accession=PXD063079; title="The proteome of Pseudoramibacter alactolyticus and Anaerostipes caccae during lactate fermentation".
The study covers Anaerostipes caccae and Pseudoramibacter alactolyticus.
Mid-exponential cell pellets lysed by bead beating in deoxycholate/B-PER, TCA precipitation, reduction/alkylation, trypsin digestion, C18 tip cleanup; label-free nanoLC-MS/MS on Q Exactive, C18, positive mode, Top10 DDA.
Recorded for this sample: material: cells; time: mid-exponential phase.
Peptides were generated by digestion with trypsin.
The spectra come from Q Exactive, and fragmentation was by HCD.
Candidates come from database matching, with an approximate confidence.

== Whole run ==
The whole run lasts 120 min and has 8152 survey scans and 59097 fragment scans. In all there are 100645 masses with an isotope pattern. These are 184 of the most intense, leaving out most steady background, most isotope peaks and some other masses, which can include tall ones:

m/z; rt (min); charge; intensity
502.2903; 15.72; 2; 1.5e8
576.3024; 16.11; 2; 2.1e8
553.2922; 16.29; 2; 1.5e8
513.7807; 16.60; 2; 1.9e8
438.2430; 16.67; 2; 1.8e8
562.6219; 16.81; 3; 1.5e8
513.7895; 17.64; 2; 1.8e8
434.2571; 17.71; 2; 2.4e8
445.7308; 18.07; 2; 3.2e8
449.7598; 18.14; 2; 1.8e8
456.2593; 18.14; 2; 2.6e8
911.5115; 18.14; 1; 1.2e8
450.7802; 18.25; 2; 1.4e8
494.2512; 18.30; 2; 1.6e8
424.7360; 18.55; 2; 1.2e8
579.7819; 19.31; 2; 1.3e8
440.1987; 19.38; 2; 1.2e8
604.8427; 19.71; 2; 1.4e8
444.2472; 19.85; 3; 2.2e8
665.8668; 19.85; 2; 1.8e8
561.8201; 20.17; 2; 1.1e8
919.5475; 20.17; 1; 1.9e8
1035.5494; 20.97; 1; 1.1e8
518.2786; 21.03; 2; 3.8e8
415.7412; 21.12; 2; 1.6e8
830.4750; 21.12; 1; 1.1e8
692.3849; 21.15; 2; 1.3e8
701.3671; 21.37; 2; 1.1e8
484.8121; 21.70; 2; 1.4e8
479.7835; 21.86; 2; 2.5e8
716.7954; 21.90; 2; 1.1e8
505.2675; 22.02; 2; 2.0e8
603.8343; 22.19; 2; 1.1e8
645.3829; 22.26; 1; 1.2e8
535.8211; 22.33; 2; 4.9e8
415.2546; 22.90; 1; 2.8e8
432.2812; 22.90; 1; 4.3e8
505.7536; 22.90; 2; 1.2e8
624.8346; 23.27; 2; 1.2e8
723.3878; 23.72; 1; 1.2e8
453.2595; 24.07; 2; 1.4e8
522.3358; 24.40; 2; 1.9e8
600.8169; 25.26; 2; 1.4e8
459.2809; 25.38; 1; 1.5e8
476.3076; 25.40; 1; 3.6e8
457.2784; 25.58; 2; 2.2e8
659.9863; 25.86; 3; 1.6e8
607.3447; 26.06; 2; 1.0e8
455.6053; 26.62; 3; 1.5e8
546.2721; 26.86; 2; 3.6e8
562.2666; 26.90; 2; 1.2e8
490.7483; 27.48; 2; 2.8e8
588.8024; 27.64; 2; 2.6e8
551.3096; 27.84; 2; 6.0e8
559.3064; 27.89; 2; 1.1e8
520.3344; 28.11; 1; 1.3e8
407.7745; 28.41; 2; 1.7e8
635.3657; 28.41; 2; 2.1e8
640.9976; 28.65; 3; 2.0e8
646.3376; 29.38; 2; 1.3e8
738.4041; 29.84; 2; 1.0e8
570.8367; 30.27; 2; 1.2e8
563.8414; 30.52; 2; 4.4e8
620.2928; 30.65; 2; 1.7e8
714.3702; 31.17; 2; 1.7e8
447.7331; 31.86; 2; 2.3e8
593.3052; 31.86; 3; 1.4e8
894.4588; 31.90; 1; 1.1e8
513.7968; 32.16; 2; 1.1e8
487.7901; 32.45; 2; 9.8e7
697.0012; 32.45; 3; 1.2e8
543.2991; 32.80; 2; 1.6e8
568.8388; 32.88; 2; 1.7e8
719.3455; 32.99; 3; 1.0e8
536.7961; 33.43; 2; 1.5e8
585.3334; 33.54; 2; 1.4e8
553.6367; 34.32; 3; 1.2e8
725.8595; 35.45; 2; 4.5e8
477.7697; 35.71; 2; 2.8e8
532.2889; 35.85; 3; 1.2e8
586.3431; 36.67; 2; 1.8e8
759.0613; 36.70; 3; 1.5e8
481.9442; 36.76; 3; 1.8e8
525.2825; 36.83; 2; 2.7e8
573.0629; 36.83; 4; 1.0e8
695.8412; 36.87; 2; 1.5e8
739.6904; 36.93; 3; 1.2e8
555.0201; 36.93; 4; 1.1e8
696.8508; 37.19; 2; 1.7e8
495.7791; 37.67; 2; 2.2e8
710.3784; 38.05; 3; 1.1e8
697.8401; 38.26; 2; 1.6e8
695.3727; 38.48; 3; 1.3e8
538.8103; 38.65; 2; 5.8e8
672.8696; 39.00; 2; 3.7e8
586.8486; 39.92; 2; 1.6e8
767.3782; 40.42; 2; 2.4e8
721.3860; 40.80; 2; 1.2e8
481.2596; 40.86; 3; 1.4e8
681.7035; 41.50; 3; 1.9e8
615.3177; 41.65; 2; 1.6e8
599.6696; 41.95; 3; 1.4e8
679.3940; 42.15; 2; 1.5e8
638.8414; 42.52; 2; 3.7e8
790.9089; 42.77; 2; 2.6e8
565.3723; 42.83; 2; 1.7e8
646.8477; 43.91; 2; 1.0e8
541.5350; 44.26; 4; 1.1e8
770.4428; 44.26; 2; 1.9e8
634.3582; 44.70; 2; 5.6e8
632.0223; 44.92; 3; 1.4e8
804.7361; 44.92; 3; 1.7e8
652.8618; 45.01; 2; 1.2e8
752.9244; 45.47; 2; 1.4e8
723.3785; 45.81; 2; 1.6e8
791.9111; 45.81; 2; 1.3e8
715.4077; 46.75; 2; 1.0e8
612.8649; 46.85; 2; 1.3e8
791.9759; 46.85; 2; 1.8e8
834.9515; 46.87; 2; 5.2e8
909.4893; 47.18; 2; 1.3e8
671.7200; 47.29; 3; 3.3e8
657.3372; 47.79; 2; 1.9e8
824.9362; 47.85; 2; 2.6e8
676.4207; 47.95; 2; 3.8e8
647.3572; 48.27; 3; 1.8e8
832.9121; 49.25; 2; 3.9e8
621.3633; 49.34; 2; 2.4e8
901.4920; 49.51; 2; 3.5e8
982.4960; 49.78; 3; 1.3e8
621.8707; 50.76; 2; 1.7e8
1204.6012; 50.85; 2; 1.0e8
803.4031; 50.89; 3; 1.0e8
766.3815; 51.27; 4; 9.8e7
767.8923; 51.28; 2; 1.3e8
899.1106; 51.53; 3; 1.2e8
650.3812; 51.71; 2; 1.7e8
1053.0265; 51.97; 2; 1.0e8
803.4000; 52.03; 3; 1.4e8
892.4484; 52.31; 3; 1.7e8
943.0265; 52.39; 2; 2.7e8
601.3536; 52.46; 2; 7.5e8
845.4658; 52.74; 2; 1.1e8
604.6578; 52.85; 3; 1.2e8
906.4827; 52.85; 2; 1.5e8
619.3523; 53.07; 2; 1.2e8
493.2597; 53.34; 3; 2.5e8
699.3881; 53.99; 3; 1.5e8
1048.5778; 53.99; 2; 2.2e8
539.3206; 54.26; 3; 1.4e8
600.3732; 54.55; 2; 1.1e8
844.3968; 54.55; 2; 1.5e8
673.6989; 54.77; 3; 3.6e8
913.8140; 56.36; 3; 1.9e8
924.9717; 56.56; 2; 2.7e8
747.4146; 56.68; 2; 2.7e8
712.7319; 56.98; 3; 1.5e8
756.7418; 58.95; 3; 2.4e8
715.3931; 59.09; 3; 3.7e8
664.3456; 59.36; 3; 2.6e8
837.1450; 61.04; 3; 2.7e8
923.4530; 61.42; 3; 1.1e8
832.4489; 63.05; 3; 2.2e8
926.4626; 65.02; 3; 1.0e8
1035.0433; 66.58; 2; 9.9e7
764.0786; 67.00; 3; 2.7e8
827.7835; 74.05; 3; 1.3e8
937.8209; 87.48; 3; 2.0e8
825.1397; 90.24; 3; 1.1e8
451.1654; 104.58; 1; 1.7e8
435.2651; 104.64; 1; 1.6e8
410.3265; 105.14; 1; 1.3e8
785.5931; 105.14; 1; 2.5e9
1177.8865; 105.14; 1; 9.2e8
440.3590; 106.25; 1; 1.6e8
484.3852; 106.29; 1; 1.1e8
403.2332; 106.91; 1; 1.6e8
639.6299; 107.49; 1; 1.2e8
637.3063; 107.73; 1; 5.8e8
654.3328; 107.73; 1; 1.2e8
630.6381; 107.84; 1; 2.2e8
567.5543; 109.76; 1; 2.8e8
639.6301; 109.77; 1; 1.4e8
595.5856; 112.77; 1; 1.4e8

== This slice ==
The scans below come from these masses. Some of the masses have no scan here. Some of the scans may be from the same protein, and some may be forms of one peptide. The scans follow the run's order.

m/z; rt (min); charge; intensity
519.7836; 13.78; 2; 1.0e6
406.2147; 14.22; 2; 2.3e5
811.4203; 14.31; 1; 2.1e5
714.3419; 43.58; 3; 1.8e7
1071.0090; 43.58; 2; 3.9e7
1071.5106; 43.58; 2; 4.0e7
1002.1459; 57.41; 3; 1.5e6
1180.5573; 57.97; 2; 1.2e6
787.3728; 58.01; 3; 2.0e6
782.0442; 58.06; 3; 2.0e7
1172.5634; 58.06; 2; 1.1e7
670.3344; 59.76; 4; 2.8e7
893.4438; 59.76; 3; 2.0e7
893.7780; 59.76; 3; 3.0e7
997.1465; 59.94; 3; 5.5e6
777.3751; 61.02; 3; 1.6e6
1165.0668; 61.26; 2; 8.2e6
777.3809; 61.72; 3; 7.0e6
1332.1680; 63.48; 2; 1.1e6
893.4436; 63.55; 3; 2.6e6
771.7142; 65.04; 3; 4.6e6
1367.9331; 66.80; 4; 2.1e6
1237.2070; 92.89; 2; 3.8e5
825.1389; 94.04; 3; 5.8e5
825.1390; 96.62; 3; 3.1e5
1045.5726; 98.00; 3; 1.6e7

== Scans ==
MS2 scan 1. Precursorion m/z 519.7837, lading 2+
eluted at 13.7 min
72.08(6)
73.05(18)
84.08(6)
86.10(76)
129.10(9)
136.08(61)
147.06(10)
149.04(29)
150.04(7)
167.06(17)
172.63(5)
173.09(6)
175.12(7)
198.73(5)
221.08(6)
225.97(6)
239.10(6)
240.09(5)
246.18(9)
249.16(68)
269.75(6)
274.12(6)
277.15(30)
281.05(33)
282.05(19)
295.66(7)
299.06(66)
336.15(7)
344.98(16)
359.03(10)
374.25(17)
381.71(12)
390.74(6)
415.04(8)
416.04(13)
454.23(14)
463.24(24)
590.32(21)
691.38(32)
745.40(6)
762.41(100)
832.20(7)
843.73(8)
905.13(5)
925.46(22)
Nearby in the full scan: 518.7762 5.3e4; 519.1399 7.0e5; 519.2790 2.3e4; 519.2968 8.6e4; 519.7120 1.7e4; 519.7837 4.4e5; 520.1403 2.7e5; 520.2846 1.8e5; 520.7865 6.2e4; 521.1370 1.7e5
Potential peptides:
1) IYATTDKAR - 99%
Explained peaks: y1 = 175.12; y3 = 374.25; y5 = 590.32; y5^2 = 295.66; y6 = 691.38; y7 = 762.41; y7^2 = 381.71; y8 = 925.46; y8^2 = 463.24; b2 = 277.15; y8-H2O^2 = 454.23; a2 = 249.16; internal-AT = 173.09; internal-YAT = 336.15; immonium K-NH3 = 84.08; immonium L/I = 86.10; immonium Y = 136.08

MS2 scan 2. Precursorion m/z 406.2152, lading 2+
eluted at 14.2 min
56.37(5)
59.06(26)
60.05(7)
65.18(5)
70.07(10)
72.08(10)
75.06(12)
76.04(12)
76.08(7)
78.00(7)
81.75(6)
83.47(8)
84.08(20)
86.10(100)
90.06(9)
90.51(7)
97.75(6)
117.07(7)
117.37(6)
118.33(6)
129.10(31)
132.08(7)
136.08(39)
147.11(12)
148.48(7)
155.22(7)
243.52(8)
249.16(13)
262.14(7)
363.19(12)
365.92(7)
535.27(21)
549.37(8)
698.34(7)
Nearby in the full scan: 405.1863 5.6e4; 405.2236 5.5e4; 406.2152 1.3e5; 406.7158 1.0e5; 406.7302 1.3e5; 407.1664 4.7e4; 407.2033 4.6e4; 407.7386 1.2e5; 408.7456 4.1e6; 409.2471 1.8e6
Compared with scan 1, this peptide measures about 227.14 Da lighter. Moved by the same mass: that scan's y3 to 147.11 (y1 here), y5 to 363.19 (y3 here), y7 to 535.27 (y5 here), y8 to 698.34 (y6 here).
Potential peptides:
1) IYATTDK - 99%
Explained peaks: y1 = 147.11; y2 = 262.14; y3 = 363.19; y5 = 535.27; y6 = 698.34; y1-H2O = 129.10; a2 = 249.16; immonium K-NH3 = 84.08; immonium L/I = 86.10; immonium Y = 136.08

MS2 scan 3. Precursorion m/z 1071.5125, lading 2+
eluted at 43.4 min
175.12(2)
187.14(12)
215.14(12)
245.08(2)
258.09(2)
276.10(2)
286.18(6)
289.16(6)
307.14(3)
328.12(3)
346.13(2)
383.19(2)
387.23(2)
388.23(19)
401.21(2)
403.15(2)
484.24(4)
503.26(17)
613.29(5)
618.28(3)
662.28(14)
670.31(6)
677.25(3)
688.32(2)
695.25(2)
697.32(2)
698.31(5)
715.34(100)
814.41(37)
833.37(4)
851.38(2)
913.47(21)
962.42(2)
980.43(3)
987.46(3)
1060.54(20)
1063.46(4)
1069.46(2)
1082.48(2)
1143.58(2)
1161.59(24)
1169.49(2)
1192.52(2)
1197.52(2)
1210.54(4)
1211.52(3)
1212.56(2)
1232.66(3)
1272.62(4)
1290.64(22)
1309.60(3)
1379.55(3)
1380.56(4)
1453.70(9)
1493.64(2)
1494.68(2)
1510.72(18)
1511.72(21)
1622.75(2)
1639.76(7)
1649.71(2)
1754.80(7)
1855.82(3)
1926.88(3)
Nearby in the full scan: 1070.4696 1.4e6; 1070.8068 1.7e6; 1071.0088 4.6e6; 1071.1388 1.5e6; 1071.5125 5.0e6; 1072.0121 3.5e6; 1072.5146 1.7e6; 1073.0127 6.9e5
Potential peptides:
1) TLATDEGYETFVVPDDVGGR isolated at M+1 - 99%
Explained peaks: y1 = 175.12; y3 = 289.16; y4 = 388.23; y5 = 503.26; y6 = 618.28; y7 = 715.34; y8 = 814.41; y9 = 913.47; y10 = 1060.54; y11 = 1161.59; y12 = 1290.64; y13 = 1453.70; y14 = 1510.72; y15 = 1639.76; y16 = 1754.80; y17 = 1855.82; y18 = 1926.88; b2 = 215.14; b3 = 286.18; b4 = 387.23; b7 = 688.32; b8 = 851.38; b9 = 980.43; y7-H2O = 697.32; y7-NH3 = 698.31; y11-H2O = 1143.58; y12-H2O = 1272.62; y15-NH3 = 1622.75; b5-H2O = 484.24; b6-H2O = 613.29; b7-H2O = 670.31; b8-H2O = 833.37; b9-H2O = 962.42; b10-H2O = 1063.46; b11-H2O = 1210.54; b12-H2O = 1309.60; a2 = 187.14; internal-DE = 245.08; internal-PDD = 328.12; internal-TDE = 346.13; internal-LATD = 401.21; internal-TDEG = 403.15; y14 M+1 = 1511.72

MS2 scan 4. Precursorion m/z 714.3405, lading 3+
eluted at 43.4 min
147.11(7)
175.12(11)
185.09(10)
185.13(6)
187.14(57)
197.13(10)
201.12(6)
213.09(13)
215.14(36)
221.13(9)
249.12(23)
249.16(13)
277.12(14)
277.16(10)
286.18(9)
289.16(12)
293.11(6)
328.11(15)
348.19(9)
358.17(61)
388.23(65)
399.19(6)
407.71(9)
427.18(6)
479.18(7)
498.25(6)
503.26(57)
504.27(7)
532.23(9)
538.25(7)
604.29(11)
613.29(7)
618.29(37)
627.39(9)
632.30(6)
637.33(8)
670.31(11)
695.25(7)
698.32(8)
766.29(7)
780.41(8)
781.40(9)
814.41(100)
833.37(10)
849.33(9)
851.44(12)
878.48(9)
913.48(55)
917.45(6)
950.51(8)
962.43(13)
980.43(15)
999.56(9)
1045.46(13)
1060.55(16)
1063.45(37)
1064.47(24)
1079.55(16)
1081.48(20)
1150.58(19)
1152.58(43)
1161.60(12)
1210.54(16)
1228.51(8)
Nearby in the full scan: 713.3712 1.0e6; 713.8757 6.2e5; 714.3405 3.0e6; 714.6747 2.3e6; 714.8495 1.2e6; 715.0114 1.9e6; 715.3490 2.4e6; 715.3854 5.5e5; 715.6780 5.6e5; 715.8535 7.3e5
Potential peptides:
1) TLATDEGYETFVVPDDVGGR - 99%
Explained peaks: y1 = 175.12; y3 = 289.16; y4 = 388.23; y5 = 503.26; y6 = 618.29; y7^2 = 358.17; y8 = 814.41; y8^2 = 407.71; y9 = 913.48; y10 = 1060.55; y11 = 1161.60; b2 = 215.14; b3 = 286.18; b9 = 980.43; b10 = 1081.48; y7-NH3 = 698.32; y8-NH3^2 = 399.19; b2-H2O = 197.13; b6-H2O = 613.29; b7-H2O = 670.31; b8-H2O = 833.37; b9-H2O = 962.43; b10-H2O = 1063.45; b11-H2O = 1210.54; a2 = 187.14; internal-PD-CO = 185.09; internal-LA = 185.13; internal-PD = 213.09; internal-TF-CO = 221.13; internal-TF = 249.12; internal-YE = 293.11; internal-PDD = 328.11; internal-TFV = 348.19; internal-VPDD = 427.18; internal-EGYE = 479.18

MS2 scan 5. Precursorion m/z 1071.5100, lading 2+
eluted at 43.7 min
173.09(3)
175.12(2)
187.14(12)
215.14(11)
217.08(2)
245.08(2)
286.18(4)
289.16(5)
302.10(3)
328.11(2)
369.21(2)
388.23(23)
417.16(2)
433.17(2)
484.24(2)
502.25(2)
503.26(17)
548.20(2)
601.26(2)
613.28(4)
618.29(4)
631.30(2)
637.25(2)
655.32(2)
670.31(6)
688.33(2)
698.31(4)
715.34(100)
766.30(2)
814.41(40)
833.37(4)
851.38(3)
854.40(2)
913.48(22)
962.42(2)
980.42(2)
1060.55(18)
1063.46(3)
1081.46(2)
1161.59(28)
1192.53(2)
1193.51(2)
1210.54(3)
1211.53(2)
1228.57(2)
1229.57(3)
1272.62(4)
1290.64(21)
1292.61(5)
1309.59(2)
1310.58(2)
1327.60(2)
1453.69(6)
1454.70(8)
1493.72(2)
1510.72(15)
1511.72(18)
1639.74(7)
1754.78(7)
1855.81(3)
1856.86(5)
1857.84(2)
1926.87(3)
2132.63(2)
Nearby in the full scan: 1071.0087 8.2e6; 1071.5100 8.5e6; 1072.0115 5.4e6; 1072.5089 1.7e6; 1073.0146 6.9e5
Potential peptides:
1) TLATDEGYETFVVPDDVGGR isolated at M+1 - 99%
Explained peaks: y1 = 175.12; y3 = 289.16; y4 = 388.23; y5 = 503.26; y6 = 618.29; y7 = 715.34; y8 = 814.41; y9 = 913.48; y10 = 1060.55; y11 = 1161.59; y12 = 1290.64; y13 = 1453.69; y14 = 1510.72; y15 = 1639.74; y16 = 1754.78; y17 = 1855.81; y18 = 1926.87; b2 = 215.14; b3 = 286.18; b5 = 502.25; b6 = 631.30; b7 = 688.33; b8 = 851.38; b9 = 980.42; b10 = 1081.46; b12 = 1327.60; y6-NH3 = 601.26; y7-NH3 = 698.31; y12-H2O = 1272.62; b4-H2O = 369.21; b5-H2O = 484.24; b6-H2O = 613.28; b7-H2O = 670.31; b8-H2O = 833.37; b9-H2O = 962.42; b10-H2O = 1063.46; b11-H2O = 1210.54; b12-H2O = 1309.59; a2 = 187.14; internal-AT = 173.09; internal-TD = 217.08; internal-DE = 245.08; internal-DEG = 302.10; internal-PDD = 328.11; internal-ATDE = 417.16; b12-H2O M+1 = 1310.58; y13 M+1 = 1454.70; y14 M+1 = 1511.72

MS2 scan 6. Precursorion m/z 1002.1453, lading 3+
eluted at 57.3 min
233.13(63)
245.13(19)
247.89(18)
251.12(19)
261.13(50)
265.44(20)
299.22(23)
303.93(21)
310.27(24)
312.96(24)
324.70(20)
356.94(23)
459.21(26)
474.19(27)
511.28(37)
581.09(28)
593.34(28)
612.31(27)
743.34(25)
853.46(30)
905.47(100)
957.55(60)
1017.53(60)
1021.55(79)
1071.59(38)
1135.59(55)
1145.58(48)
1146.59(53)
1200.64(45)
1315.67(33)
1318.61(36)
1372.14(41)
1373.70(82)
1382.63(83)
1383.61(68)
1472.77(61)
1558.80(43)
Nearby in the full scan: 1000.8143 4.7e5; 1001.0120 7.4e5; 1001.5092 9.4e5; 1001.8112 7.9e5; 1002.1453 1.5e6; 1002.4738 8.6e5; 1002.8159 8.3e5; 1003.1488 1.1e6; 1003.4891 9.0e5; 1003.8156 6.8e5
Potential peptides:
1) GFQDGREM(ox)FLNAPFNENPAM(ox)LYAAIR - 60%
Explained peaks: y5 = 593.34; y7 = 853.46; y9 = 1021.55; y9^2 = 511.28; y10 = 1135.59; b12 = 1382.63; y9-CH4SO = 957.55; y11-CH4SO = 1200.64; y14-CH4SO = 1558.80; b12-CH4SO = 1318.61

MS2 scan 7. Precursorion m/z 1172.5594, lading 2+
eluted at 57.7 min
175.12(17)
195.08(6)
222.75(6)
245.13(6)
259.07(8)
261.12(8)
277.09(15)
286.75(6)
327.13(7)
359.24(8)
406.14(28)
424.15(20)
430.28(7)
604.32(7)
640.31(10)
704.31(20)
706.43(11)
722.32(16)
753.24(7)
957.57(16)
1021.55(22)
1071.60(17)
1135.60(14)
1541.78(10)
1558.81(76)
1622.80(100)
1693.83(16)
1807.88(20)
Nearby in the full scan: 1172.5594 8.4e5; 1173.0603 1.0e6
Potential peptides:
1) EM(ox)FLNAPFNENPAM(ox)LYAAIR - 99%
Explained peaks: y1 = 175.12; y3 = 359.24; y4 = 430.28; y6 = 706.43; y9 = 1021.55; y10 = 1135.60; y14 = 1622.80; y15 = 1693.83; y16 = 1807.88; b2 = 277.09; b3 = 424.15; b6 = 722.32; y10-CH4SO = 1071.60; y14-CH4SO = 1558.81; b2-H2O = 259.07; b3-H2O = 406.14; b6-H2O = 704.31; internal-PF = 245.13

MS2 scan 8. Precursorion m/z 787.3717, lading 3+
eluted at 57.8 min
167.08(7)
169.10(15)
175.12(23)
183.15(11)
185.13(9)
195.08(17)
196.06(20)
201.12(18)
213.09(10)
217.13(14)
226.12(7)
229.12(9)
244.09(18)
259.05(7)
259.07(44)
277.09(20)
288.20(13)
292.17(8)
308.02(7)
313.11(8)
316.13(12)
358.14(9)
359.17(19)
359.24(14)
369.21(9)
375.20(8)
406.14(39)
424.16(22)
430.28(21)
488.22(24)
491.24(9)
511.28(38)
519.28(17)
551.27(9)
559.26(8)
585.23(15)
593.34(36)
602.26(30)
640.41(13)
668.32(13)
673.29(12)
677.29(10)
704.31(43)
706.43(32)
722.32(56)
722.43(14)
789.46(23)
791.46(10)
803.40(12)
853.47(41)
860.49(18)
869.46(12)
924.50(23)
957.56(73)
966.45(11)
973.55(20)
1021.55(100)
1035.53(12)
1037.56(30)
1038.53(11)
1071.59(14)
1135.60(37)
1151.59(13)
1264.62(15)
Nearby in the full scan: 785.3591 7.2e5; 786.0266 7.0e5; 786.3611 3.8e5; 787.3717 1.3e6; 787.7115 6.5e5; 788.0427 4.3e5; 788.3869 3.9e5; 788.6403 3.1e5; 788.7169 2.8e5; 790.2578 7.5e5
Relative to scan 7, this peptide measures about 15.99 Da heavier. The peaks in common include that scan's b2, b3, b6, y1, y3, y4 and y6. Moved by the same mass: scan 7's y9 to 1037.56, y10 to 1151.59.
Potential peptides:
1) EM(ox)FLNAPFNENPAM(diox)LYAAIR - 90%
Explained peaks: y1 = 175.12; y2 = 288.20; y3 = 359.24; y4 = 430.28; y5 = 593.34; y6 = 706.43; y7 = 869.46; y9 = 1037.56; y9^2 = 519.28; y10 = 1151.59; b2 = 277.09; b3 = 424.16; b6 = 722.32; b8 = 966.45; b2-CH4SO = 213.09; b2-H2O = 259.07; b3-H2O = 406.14; b6-H2O = 704.31; internal-NEN = 358.14; internal-PFN = 359.17; internal-FLN = 375.20; internal-PFNE = 488.22; internal-PFNEN = 602.26

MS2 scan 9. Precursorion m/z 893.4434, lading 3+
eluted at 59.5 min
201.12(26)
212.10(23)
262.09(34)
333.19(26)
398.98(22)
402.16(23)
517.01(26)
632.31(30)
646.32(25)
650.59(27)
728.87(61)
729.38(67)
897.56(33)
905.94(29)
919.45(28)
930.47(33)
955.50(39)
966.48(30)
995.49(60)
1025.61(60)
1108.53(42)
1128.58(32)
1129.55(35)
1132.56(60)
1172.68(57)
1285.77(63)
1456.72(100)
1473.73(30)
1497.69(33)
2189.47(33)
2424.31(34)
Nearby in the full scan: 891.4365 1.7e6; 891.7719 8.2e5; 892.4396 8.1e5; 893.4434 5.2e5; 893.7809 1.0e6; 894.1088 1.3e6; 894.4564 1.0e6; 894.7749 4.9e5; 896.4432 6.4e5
Potential peptides:
1) GKGM(ox)EILANYEPNLHFISEWWK - 90%
Explained peaks: y2 = 333.19; y7 = 995.49; y8 = 1132.56; y11 = 1456.72; y11^2 = 728.87; b6 = 632.31; b9 = 930.47; y11^2 M+1 = 729.38

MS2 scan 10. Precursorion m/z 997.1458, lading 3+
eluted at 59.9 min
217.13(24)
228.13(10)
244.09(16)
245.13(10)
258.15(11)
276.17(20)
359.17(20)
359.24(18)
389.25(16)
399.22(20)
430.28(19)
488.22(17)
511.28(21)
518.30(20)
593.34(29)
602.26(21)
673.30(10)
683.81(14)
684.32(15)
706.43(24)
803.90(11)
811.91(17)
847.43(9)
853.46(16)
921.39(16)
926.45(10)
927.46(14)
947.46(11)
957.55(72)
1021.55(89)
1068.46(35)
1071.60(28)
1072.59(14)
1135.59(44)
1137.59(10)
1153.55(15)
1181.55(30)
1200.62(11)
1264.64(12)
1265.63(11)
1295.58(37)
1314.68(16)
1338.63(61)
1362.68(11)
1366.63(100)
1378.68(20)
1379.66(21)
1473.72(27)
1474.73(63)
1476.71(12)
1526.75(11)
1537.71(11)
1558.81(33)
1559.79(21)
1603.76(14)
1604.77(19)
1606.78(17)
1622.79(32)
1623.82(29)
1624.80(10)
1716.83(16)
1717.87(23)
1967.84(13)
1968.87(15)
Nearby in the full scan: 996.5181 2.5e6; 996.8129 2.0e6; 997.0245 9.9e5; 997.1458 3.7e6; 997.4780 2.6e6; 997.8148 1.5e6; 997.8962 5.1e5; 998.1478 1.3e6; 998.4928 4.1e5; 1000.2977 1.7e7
Potential peptides:
1) GFQDGREMFLNAPFNENPAM(ox)LYAAIR isolated at M+1 - 98%
Explained peaks: y3 = 359.24; y4 = 430.28; y5 = 593.34; y6 = 706.43; y7 = 853.46; y9 = 1021.55; y9^2 = 511.28; y10 = 1135.59; y11 = 1264.64; y12 = 1378.68; y14 = 1622.79; y14^2 = 811.91; y15^2 = 847.43; b8 = 921.39; b9 = 1068.46; b10 = 1181.55; b11 = 1295.58; b12 = 1366.63; b12^2 = 683.81; y9-CH4SO = 957.55; y10-CH4SO = 1071.60; y12-CH4SO = 1314.68; y14-CH4SO = 1558.81; a10 = 1153.55; a12 = 1338.63; internal-PF-CO = 217.13; internal-LN = 228.13; internal-QD = 244.09; internal-PF = 245.13; internal-PFN = 359.17; internal-PFNE = 488.22; internal-PFNEN = 602.26; b12^2 M+1 = 684.32

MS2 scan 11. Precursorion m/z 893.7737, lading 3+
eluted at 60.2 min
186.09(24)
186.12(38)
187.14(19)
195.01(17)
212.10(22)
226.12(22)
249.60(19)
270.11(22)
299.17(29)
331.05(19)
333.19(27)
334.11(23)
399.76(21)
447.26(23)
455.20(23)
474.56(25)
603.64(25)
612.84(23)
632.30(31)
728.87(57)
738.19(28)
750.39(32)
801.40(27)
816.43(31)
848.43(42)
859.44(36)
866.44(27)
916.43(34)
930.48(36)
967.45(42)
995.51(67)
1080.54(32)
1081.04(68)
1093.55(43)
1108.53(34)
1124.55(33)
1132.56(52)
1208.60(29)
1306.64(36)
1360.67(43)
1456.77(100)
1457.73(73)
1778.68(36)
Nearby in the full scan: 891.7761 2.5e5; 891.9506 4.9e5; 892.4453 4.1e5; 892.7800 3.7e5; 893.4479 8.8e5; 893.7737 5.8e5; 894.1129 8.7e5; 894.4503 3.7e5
Compared with scan 9, this peptide measures about 0.99 Da heavier. Recurring here: that scan's b6, b9, y2, y7 and y8. Shifted by that mass: scan 9's y11 to 1457.73.
Potential peptides:
1) GKGM(ox)EILANYEPN(deam)LHFISEWWK - 90%
Explained peaks: y2 = 333.19; y6 = 848.43; y7 = 995.51; y8 = 1132.56; y10 = 1360.67; y11 = 1457.73; y17^2 = 1081.04; b2 = 186.12; b6 = 632.30; b8 = 816.43; b9 = 930.48; b10 = 1093.55; b16^2 = 916.43; b3-NH3 = 226.12; internal-AN = 186.09; internal-LAN = 299.17; internal-GM(ox)E = 334.11

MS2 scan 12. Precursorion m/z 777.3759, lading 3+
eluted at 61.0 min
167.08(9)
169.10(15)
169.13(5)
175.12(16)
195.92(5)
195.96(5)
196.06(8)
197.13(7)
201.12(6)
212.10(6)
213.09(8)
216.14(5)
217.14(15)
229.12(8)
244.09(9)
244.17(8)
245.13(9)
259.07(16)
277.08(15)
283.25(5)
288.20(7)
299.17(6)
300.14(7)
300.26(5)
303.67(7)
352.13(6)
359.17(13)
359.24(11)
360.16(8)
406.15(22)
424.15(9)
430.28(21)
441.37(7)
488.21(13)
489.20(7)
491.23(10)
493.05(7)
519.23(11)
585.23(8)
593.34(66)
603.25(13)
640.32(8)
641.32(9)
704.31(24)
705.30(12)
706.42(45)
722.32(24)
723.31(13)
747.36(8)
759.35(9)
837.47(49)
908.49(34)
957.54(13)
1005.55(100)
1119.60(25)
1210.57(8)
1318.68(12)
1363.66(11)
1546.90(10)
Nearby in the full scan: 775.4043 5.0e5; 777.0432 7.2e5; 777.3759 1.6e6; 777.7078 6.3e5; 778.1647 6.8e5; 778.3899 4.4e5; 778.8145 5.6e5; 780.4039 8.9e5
Potential peptides:
1) EM(ox)FLNAPFN(deam)ENPAMLYAAIR isolated at M+1 - 80%
2) EM(ox)FLNAPFNENPAMLYAAIR isolated at M+2 - 5%
Explained peaks for the leading candidate: y1 = 175.12; y2 = 288.20; y3 = 359.24; y4 = 430.28; y5 = 593.34; y6 = 706.42; y7 = 837.47; y8 = 908.49; y9 = 1005.55; y10 = 1119.60; y12 = 1363.66; b2 = 277.08; b3 = 424.15; b6 = 722.32; y13-NH3^2 = 747.36; b2-CH4SO = 213.09; b2-H2O = 259.07; b3-H2O = 406.15; b4-H2O = 519.23; b6-H2O = 704.31; b6-NH3 = 705.30; internal-AP = 169.10; internal-NP = 212.10; internal-PF-CO = 217.14; internal-EN = 244.09; internal-PF = 245.13; internal-LNA = 299.17; internal-PAM = 300.14; internal-PFN(deam)E = 489.20

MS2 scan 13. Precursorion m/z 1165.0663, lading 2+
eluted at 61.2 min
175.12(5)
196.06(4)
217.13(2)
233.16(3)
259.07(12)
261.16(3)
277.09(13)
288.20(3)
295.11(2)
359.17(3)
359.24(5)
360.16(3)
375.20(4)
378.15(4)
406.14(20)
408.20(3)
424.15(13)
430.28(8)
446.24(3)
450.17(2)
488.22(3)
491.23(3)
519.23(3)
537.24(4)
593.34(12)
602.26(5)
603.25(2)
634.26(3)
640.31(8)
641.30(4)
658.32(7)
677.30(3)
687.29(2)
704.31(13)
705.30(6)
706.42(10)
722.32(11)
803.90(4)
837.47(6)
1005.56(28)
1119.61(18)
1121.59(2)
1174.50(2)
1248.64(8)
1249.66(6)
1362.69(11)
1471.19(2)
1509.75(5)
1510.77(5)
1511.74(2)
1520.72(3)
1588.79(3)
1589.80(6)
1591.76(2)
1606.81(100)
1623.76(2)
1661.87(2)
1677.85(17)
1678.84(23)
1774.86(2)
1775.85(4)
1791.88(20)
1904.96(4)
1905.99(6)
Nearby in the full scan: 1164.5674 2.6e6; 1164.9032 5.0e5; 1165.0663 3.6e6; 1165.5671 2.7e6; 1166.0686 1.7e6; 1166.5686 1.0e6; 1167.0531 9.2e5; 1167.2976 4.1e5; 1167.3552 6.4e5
Potential peptides:
1) EM(ox)FLNAPFNENPAMLYAAIR isolated at M+1 - 99%
Explained peaks: y1 = 175.12; y2 = 288.20; y3 = 359.24; y4 = 430.28; y5 = 593.34; y6 = 706.42; y7 = 837.47; y9 = 1005.56; y10 = 1119.61; y11 = 1248.64; y12 = 1362.69; y13 = 1509.75; y14 = 1606.81; y14^2 = 803.90; y15 = 1677.85; y16 = 1791.88; y17 = 1904.96; b2 = 277.09; b3 = 424.15; b4 = 537.24; b6 = 722.32; y14-H2O = 1588.79; y14-NH3 = 1589.80; y16-NH3 = 1774.86; b2-H2O = 259.07; b3-CH4SO = 360.16; b3-H2O = 406.14; b4-H2O = 519.23; b5-NH3 = 634.26; b6-CH4SO = 658.32; b6-H2O = 704.31; b6-NH3 = 705.30; internal-FL-CO = 233.16; internal-FL = 261.16; internal-M(ox)F = 295.11; internal-PFN = 359.17; internal-FLN = 375.20; internal-M(ox)FL = 408.20; internal-FLNA = 446.24; internal-PFNE = 488.22; internal-PFNEN = 602.26; y15 M+1 = 1678.84

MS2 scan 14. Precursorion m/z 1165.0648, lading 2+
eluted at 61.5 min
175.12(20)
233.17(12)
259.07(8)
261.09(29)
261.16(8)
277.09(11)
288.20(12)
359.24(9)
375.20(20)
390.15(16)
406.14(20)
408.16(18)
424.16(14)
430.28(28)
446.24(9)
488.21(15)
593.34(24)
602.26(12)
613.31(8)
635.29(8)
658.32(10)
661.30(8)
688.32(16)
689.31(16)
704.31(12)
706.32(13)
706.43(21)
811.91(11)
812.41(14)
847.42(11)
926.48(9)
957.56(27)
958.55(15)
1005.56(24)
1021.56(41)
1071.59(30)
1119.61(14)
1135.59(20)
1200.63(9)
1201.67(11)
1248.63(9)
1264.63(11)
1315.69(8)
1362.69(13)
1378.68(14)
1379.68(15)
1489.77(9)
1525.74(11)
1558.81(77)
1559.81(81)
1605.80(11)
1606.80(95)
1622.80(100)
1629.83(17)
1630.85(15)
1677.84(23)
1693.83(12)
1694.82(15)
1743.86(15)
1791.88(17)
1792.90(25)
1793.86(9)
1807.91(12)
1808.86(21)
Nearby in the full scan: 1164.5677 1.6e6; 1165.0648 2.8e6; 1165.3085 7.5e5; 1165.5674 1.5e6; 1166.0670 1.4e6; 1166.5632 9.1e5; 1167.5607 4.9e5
Potential peptides:
1) EMFLNAPFNENPAM(ox)LYAAIR isolated at M+1 - 90%
2) EMFLNAPFNENP(ox)AMLYAAIR isolated at M+1 - 5%
Explained peaks for the leading candidate: y1 = 175.12; y2 = 288.20; y3 = 359.24; y4 = 430.28; y5 = 593.34; y6 = 706.43; y9 = 1021.56; y10 = 1135.59; y11 = 1264.63; y12 = 1378.68; y13 = 1525.74; y14 = 1622.80; y14^2 = 811.91; y15 = 1693.83; y15^2 = 847.42; b2 = 261.09; b3 = 408.16; b5 = 635.29; b6 = 706.32; y10-CH4SO = 1071.59; y11-CH4SO = 1200.63; y14-CH4SO = 1558.81; y14-NH3 = 1605.80; b3-H2O = 390.15; b6-H2O = 688.32; internal-FLN = 375.20; internal-FLNA = 446.24; internal-PFNE = 488.21; internal-PFNEN = 602.26; y14^2 M+1 = 812.41; y12 M+1 = 1379.68; y14-CH4SO M+1 = 1559.81; y14-NH3 M+1 = 1606.80

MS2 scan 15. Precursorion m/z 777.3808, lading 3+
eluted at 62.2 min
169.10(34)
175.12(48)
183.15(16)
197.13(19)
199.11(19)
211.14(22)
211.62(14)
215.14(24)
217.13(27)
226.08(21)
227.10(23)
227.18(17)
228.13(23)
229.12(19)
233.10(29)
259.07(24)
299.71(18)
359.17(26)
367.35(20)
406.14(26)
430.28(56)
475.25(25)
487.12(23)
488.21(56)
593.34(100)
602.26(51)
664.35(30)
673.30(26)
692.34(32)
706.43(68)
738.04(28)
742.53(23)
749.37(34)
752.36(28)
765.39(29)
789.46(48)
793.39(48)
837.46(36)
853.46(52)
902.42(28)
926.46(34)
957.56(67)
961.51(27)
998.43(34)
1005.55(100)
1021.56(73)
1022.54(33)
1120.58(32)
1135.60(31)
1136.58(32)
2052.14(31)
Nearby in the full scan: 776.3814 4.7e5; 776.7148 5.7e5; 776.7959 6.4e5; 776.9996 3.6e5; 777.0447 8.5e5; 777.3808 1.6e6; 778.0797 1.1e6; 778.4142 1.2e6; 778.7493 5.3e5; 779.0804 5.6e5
Potential peptides:
1) EM(ox)FLNAPFNENPAMLYAAIR isolated at M+2 - 70%
2) EMFLNAPFNENPAM(ox)LYAAIR isolated at M+2 - 15%
Explained peaks for the leading candidate: y1 = 175.12; y4 = 430.28; y5 = 593.34; y6 = 706.43; y7 = 837.46; y9 = 1005.55; b2-H2O = 259.07; b3-H2O = 406.14; internal-PFN = 359.17; internal-PFNE = 488.21; internal-PFNEN = 602.26

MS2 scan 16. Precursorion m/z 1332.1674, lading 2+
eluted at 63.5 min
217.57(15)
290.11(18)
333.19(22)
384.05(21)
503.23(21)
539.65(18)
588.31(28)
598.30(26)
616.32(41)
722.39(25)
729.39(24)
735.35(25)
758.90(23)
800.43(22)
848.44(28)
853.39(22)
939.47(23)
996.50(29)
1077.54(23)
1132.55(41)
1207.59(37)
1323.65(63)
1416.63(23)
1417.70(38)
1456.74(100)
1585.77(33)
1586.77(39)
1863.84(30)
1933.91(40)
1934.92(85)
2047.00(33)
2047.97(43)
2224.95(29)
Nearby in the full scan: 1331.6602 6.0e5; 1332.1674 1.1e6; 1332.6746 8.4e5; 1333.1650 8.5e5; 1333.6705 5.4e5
Potential peptides:
1) GKGMEILANYEPNLHFISEWWK isolated at M+1 - 99%
Explained peaks: y2 = 333.19; y5 = 735.35; y6 = 848.44; y8 = 1132.55; y11 = 1456.74; y12 = 1585.77; y15 = 1933.91; y16 = 2047.00; b5 = 503.23; b6 = 616.32; b7 = 729.39; b8 = 800.43; b10 = 1077.54; b13 = 1417.70; b6-H2O = 598.30; a6 = 588.31; internal-PNLHFI = 722.39; y12 M+1 = 1586.77; y15 M+1 = 1934.92

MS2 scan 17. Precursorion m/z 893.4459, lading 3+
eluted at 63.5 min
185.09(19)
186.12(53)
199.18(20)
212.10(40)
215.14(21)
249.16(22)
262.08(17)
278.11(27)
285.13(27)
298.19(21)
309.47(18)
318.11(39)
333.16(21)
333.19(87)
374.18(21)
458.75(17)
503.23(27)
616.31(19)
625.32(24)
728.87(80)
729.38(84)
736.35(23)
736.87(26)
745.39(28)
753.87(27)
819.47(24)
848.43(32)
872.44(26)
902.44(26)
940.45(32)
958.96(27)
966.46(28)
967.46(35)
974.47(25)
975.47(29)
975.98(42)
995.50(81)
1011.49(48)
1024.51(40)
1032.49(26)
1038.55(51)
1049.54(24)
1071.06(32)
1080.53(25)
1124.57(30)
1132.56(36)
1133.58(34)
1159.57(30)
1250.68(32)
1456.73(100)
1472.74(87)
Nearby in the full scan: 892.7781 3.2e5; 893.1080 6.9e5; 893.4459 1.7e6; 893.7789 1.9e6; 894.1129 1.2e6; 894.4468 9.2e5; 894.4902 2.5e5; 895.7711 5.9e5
The same precursor as scan 9, but 4 min later. The peaks in common include that scan's y2, y7, y8, y11 and y11^2.
Potential peptides:
1) GKGM(ox)EILANYEPNLHFISEWWK - 90%
Explained peaks: y2 = 333.19; y6 = 848.43; y7 = 995.50; y8 = 1132.56; y11 = 1456.73; y11^2 = 728.87; y15^2 = 967.46; b2 = 186.12; b7 = 745.39; b19^2 = 1080.53; y15-NH3^2 = 958.96; internal-KGM(ox) = 333.16

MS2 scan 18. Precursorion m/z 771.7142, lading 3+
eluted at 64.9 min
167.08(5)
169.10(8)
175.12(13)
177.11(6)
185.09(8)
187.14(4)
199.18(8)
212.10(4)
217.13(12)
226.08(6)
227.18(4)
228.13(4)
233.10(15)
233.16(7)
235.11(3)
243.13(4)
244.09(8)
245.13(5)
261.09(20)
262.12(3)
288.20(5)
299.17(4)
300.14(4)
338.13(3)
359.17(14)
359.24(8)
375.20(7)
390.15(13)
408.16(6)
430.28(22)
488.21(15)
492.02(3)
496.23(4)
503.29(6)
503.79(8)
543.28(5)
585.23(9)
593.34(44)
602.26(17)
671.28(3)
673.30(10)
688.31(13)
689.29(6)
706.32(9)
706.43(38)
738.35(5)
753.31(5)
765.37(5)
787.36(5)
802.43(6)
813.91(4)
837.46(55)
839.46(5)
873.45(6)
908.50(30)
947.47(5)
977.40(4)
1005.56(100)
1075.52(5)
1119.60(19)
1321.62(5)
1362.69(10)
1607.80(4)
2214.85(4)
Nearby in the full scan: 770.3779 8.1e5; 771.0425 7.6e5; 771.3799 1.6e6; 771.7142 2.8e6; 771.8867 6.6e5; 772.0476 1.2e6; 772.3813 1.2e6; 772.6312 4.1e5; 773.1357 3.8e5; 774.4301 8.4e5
Potential peptides:
1) EMFLNAPFNENPAMLYAAIR isolated at M+1 - 98%
Explained peaks: y1 = 175.12; y2 = 288.20; y3 = 359.24; y4 = 430.28; y5 = 593.34; y6 = 706.43; y7 = 837.46; y8 = 908.50; y9 = 1005.56; y9^2 = 503.29; y10 = 1119.60; y12 = 1362.69; b2 = 261.09; b3 = 408.16; b6 = 706.32; b3-H2O = 390.15; b6-H2O = 688.31; b6-NH3 = 689.29; a2 = 233.10; prec-H2O^3 = 765.37; internal-AP = 169.10; internal-NP = 212.10; internal-PF-CO = 217.13; internal-NE-H2O = 226.08; internal-LN = 228.13; internal-YA = 235.11; internal-NE = 244.09; internal-PF = 245.13; internal-FN = 262.12; internal-LNA = 299.17; internal-PAM = 300.14; internal-PFN = 359.17; internal-FLN = 375.20; internal-PFNE = 488.21; internal-PFNEN = 602.26; y9^2 M+1 = 503.79

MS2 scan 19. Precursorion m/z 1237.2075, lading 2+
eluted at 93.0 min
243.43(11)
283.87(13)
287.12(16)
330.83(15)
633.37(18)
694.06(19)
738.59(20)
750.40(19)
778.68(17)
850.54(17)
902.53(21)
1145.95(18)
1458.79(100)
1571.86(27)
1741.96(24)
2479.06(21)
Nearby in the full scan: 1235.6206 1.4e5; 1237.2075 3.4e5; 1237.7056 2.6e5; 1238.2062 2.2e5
Potential peptides:
1) FTVLTAVGLLPIAAAGIDIDEFVK - 60%
Explained peaks: y6 = 750.40; y14 = 1458.79; y15 = 1571.86; y17 = 1741.96; b6 = 633.37; b9 = 902.53

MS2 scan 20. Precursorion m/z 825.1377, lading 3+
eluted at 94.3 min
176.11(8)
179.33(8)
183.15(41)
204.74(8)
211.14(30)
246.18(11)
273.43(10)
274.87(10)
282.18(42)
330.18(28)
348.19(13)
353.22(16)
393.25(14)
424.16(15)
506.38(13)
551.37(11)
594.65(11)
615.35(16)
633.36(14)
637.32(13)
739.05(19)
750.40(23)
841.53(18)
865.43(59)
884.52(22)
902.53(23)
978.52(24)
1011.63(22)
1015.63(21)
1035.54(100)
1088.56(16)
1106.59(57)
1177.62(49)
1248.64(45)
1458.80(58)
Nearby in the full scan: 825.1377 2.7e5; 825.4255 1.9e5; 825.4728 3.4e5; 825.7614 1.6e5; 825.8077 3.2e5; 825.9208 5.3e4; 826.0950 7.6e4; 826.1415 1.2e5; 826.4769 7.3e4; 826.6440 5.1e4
Potential peptides:
1) FTVLTAVGLLPIAAAGIDIDEFVK - 99%
Explained peaks: y2 = 246.18; y3 = 393.25; y5 = 637.32; y6 = 750.40; y7 = 865.43; y8 = 978.52; y9 = 1035.54; y10 = 1106.59; y11 = 1177.62; y12 = 1248.64; y14 = 1458.80; b3 = 348.19; b6 = 633.36; b9 = 902.53; b10 = 1015.63; y10-H2O = 1088.56; b3-H2O = 330.18; b6-H2O = 615.35; b9-H2O = 884.52; internal-LP-CO = 183.15; internal-LP = 211.14; internal-PIA = 282.18; internal-PIAA = 353.22

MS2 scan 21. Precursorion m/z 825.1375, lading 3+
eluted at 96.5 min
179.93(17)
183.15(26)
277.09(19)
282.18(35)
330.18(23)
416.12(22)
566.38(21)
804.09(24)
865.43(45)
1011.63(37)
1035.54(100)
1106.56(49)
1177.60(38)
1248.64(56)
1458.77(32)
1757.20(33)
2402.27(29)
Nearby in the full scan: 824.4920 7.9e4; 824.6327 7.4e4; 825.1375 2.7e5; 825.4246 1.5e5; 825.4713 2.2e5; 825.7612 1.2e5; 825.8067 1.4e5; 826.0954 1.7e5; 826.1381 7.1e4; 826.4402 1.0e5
The same precursor as scan 20, but 2 min later. The peaks in common include that scan's y7, y9, y11, y12 and y14.
Potential peptides:
1) FTVLTAVGLLPIAAAGIDIDEFVK - 90%
Explained peaks: y7 = 865.43; y9 = 1035.54; y10 = 1106.56; y11 = 1177.60; y12 = 1248.64; y14 = 1458.77; b3-H2O = 330.18; internal-PIA = 282.18

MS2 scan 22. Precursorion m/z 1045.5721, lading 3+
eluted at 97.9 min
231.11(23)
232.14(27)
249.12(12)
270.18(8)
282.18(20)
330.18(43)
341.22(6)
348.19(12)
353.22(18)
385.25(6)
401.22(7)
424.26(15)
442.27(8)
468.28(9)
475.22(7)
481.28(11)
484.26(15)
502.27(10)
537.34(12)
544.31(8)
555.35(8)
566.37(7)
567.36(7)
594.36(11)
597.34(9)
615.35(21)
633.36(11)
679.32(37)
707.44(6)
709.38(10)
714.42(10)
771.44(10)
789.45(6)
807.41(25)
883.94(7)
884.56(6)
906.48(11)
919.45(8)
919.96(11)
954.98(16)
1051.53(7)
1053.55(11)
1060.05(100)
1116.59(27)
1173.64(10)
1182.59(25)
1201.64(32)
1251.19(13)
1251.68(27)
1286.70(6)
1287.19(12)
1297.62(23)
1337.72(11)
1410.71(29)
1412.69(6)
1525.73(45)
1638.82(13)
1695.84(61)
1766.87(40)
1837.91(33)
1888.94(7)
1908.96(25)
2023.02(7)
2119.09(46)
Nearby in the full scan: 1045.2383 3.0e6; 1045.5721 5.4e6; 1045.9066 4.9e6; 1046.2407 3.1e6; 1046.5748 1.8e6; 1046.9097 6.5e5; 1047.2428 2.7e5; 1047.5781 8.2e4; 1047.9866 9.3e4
Potential peptides:
1) FTVLTAVGLLPIAAAGIDIDEFVKGFQDGR isolated at M+1 - 99%
Explained peaks: y2 = 232.14; y4 = 475.22; y6 = 679.32; y7 = 807.41; y8 = 906.48; y9 = 1053.55; y10 = 1182.59; y11 = 1297.62; y12 = 1410.71; y13 = 1525.73; y14 = 1638.82; y15 = 1695.84; y16 = 1766.87; y16^2 = 883.94; y17 = 1837.91; y17^2 = 919.45; y18 = 1908.96; y18^2 = 954.98; y20 = 2119.09; y20^2 = 1060.05; y21^2 = 1116.59; y23^2 = 1201.64; y25^2 = 1286.70; b2 = 249.12; b3 = 348.19; b6 = 633.36; b8 = 789.45; y20-NH3^2 = 1051.53; b2-H2O = 231.11; b3-H2O = 330.18; b5-H2O = 544.31; b6-H2O = 615.35; b7-H2O = 714.42; b8-H2O = 771.44; internal-VGL = 270.18; internal-PIA = 282.18; internal-AVGL = 341.22; internal-PIAA = 353.22; internal-VLTA = 385.25; internal-PIAAA = 424.26; internal-PIAAAG = 481.28; y17^2 M+1 = 919.96; y25^2 M+1 = 1287.19

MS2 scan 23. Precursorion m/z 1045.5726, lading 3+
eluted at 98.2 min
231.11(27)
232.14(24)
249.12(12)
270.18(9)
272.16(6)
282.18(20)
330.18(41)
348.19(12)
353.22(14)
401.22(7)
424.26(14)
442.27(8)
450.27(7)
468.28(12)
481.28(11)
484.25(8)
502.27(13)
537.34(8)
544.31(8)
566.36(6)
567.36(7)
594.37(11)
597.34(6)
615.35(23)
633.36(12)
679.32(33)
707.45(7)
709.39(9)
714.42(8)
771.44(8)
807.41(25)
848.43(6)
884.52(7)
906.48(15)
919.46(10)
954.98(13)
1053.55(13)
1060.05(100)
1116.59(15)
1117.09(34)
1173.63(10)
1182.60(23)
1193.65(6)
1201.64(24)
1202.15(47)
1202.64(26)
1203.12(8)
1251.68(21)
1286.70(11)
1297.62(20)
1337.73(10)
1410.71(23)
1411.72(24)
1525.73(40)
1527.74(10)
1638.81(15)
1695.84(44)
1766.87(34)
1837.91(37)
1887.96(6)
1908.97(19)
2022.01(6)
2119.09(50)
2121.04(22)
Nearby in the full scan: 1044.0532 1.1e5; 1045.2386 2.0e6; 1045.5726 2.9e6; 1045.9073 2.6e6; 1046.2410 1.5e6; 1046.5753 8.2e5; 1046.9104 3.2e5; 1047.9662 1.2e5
Potential peptides:
1) FTVLTAVGLLPIAAAGIDIDEFVKGFQDGR isolated at M+1 - 99%
Explained peaks: y2 = 232.14; y6 = 679.32; y7 = 807.41; y8 = 906.48; y9 = 1053.55; y10 = 1182.60; y11 = 1297.62; y12 = 1410.71; y13 = 1525.73; y14 = 1638.81; y15 = 1695.84; y15^2 = 848.43; y16 = 1766.87; y17 = 1837.91; y17^2 = 919.46; y18 = 1908.97; y18^2 = 954.98; y19 = 2022.01; y20 = 2119.09; y20^2 = 1060.05; y21^2 = 1116.59; y23^2 = 1201.64; y25^2 = 1286.70; b2 = 249.12; b3 = 348.19; b6 = 633.36; b2-H2O = 231.11; b3-H2O = 330.18; b5-H2O = 544.31; b6-H2O = 615.35; b7-H2O = 714.42; b8-H2O = 771.44; b9-H2O = 884.52; internal-VGL = 270.18; internal-TAV = 272.16; internal-PIA = 282.18; internal-PIAA = 353.22; internal-PIAAA = 424.26; internal-PIAAAG = 481.28; y21^2 M+1 = 1117.09; y23^2 M+1 = 1202.15; y12 M+1 = 1411.72

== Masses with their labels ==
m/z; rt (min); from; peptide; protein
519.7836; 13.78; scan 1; IYATTDKAR; pgi
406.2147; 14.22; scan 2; IYATTDK; pgi
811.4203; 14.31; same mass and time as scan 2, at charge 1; IYATTDK; pgi
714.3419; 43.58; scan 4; TLATDEGYETFVVPDDVGGR; pgi
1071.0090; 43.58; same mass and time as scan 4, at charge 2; TLATDEGYETFVVPDDVGGR; pgi
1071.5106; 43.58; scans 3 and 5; TLATDEGYETFVVPDDVGGR isolated at M+1; pgi
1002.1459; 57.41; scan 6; GFQDGREM(ox)FLNAPFNENPAM(ox)LYAAIR (uncertain); pgi, if the peptide is right
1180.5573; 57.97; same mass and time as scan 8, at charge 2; EM(ox)FLNAPFNENPAM(diox)LYAAIR; pgi
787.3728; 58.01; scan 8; EM(ox)FLNAPFNENPAM(diox)LYAAIR; pgi
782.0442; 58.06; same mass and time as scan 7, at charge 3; EM(ox)FLNAPFNENPAM(ox)LYAAIR; pgi
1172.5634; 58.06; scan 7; EM(ox)FLNAPFNENPAM(ox)LYAAIR; pgi
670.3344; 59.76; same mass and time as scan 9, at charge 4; GKGM(ox)EILANYEPNLHFISEWWK; pgi
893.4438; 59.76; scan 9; GKGM(ox)EILANYEPNLHFISEWWK; pgi
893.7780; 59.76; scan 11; GKGM(ox)EILANYEPN(deam)LHFISEWWK; pgi
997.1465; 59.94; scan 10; GFQDGREMFLNAPFNENPAM(ox)LYAAIR isolated at M+1; pgi
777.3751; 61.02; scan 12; EM(ox)FLNAPFN(deam)ENPAMLYAAIR isolated at M+1 (uncertain); pgi
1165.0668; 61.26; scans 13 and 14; EM(ox)FLNAPFNENPAMLYAAIR isolated at M+1; pgi
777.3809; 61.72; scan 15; EM(ox)FLNAPFNENPAMLYAAIR isolated at M+2 (site uncertain); pgi
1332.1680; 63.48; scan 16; GKGMEILANYEPNLHFISEWWK isolated at M+1; pgi
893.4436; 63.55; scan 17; GKGM(ox)EILANYEPNLHFISEWWK; pgi
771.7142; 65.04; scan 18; EMFLNAPFNENPAMLYAAIR isolated at M+1; pgi
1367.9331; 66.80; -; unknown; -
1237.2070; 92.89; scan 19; FTVLTAVGLLPIAAAGIDIDEFVK (uncertain); pgi, if the peptide is right
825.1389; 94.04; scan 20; FTVLTAVGLLPIAAAGIDIDEFVK; pgi
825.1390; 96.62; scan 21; FTVLTAVGLLPIAAAGIDIDEFVK; pgi
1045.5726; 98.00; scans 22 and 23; FTVLTAVGLLPIAAAGIDIDEFVKGFQDGR isolated at M+1; pgi

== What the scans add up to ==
- Scans 1, 2, 3, 4, 5, 7, 8, 9, 10, 11, 12, 13, 14, 15, 16, 17, 18, 20, 21, 22 and 23: 8 peptides of Glucose-6-phosphate isomerase (pgi, B0MH85, Anaerostipes caccae). These scans cover residues 175-183, 188-257 and 264-285 of its 448 residues. Scans 6 and 19 may belong here too.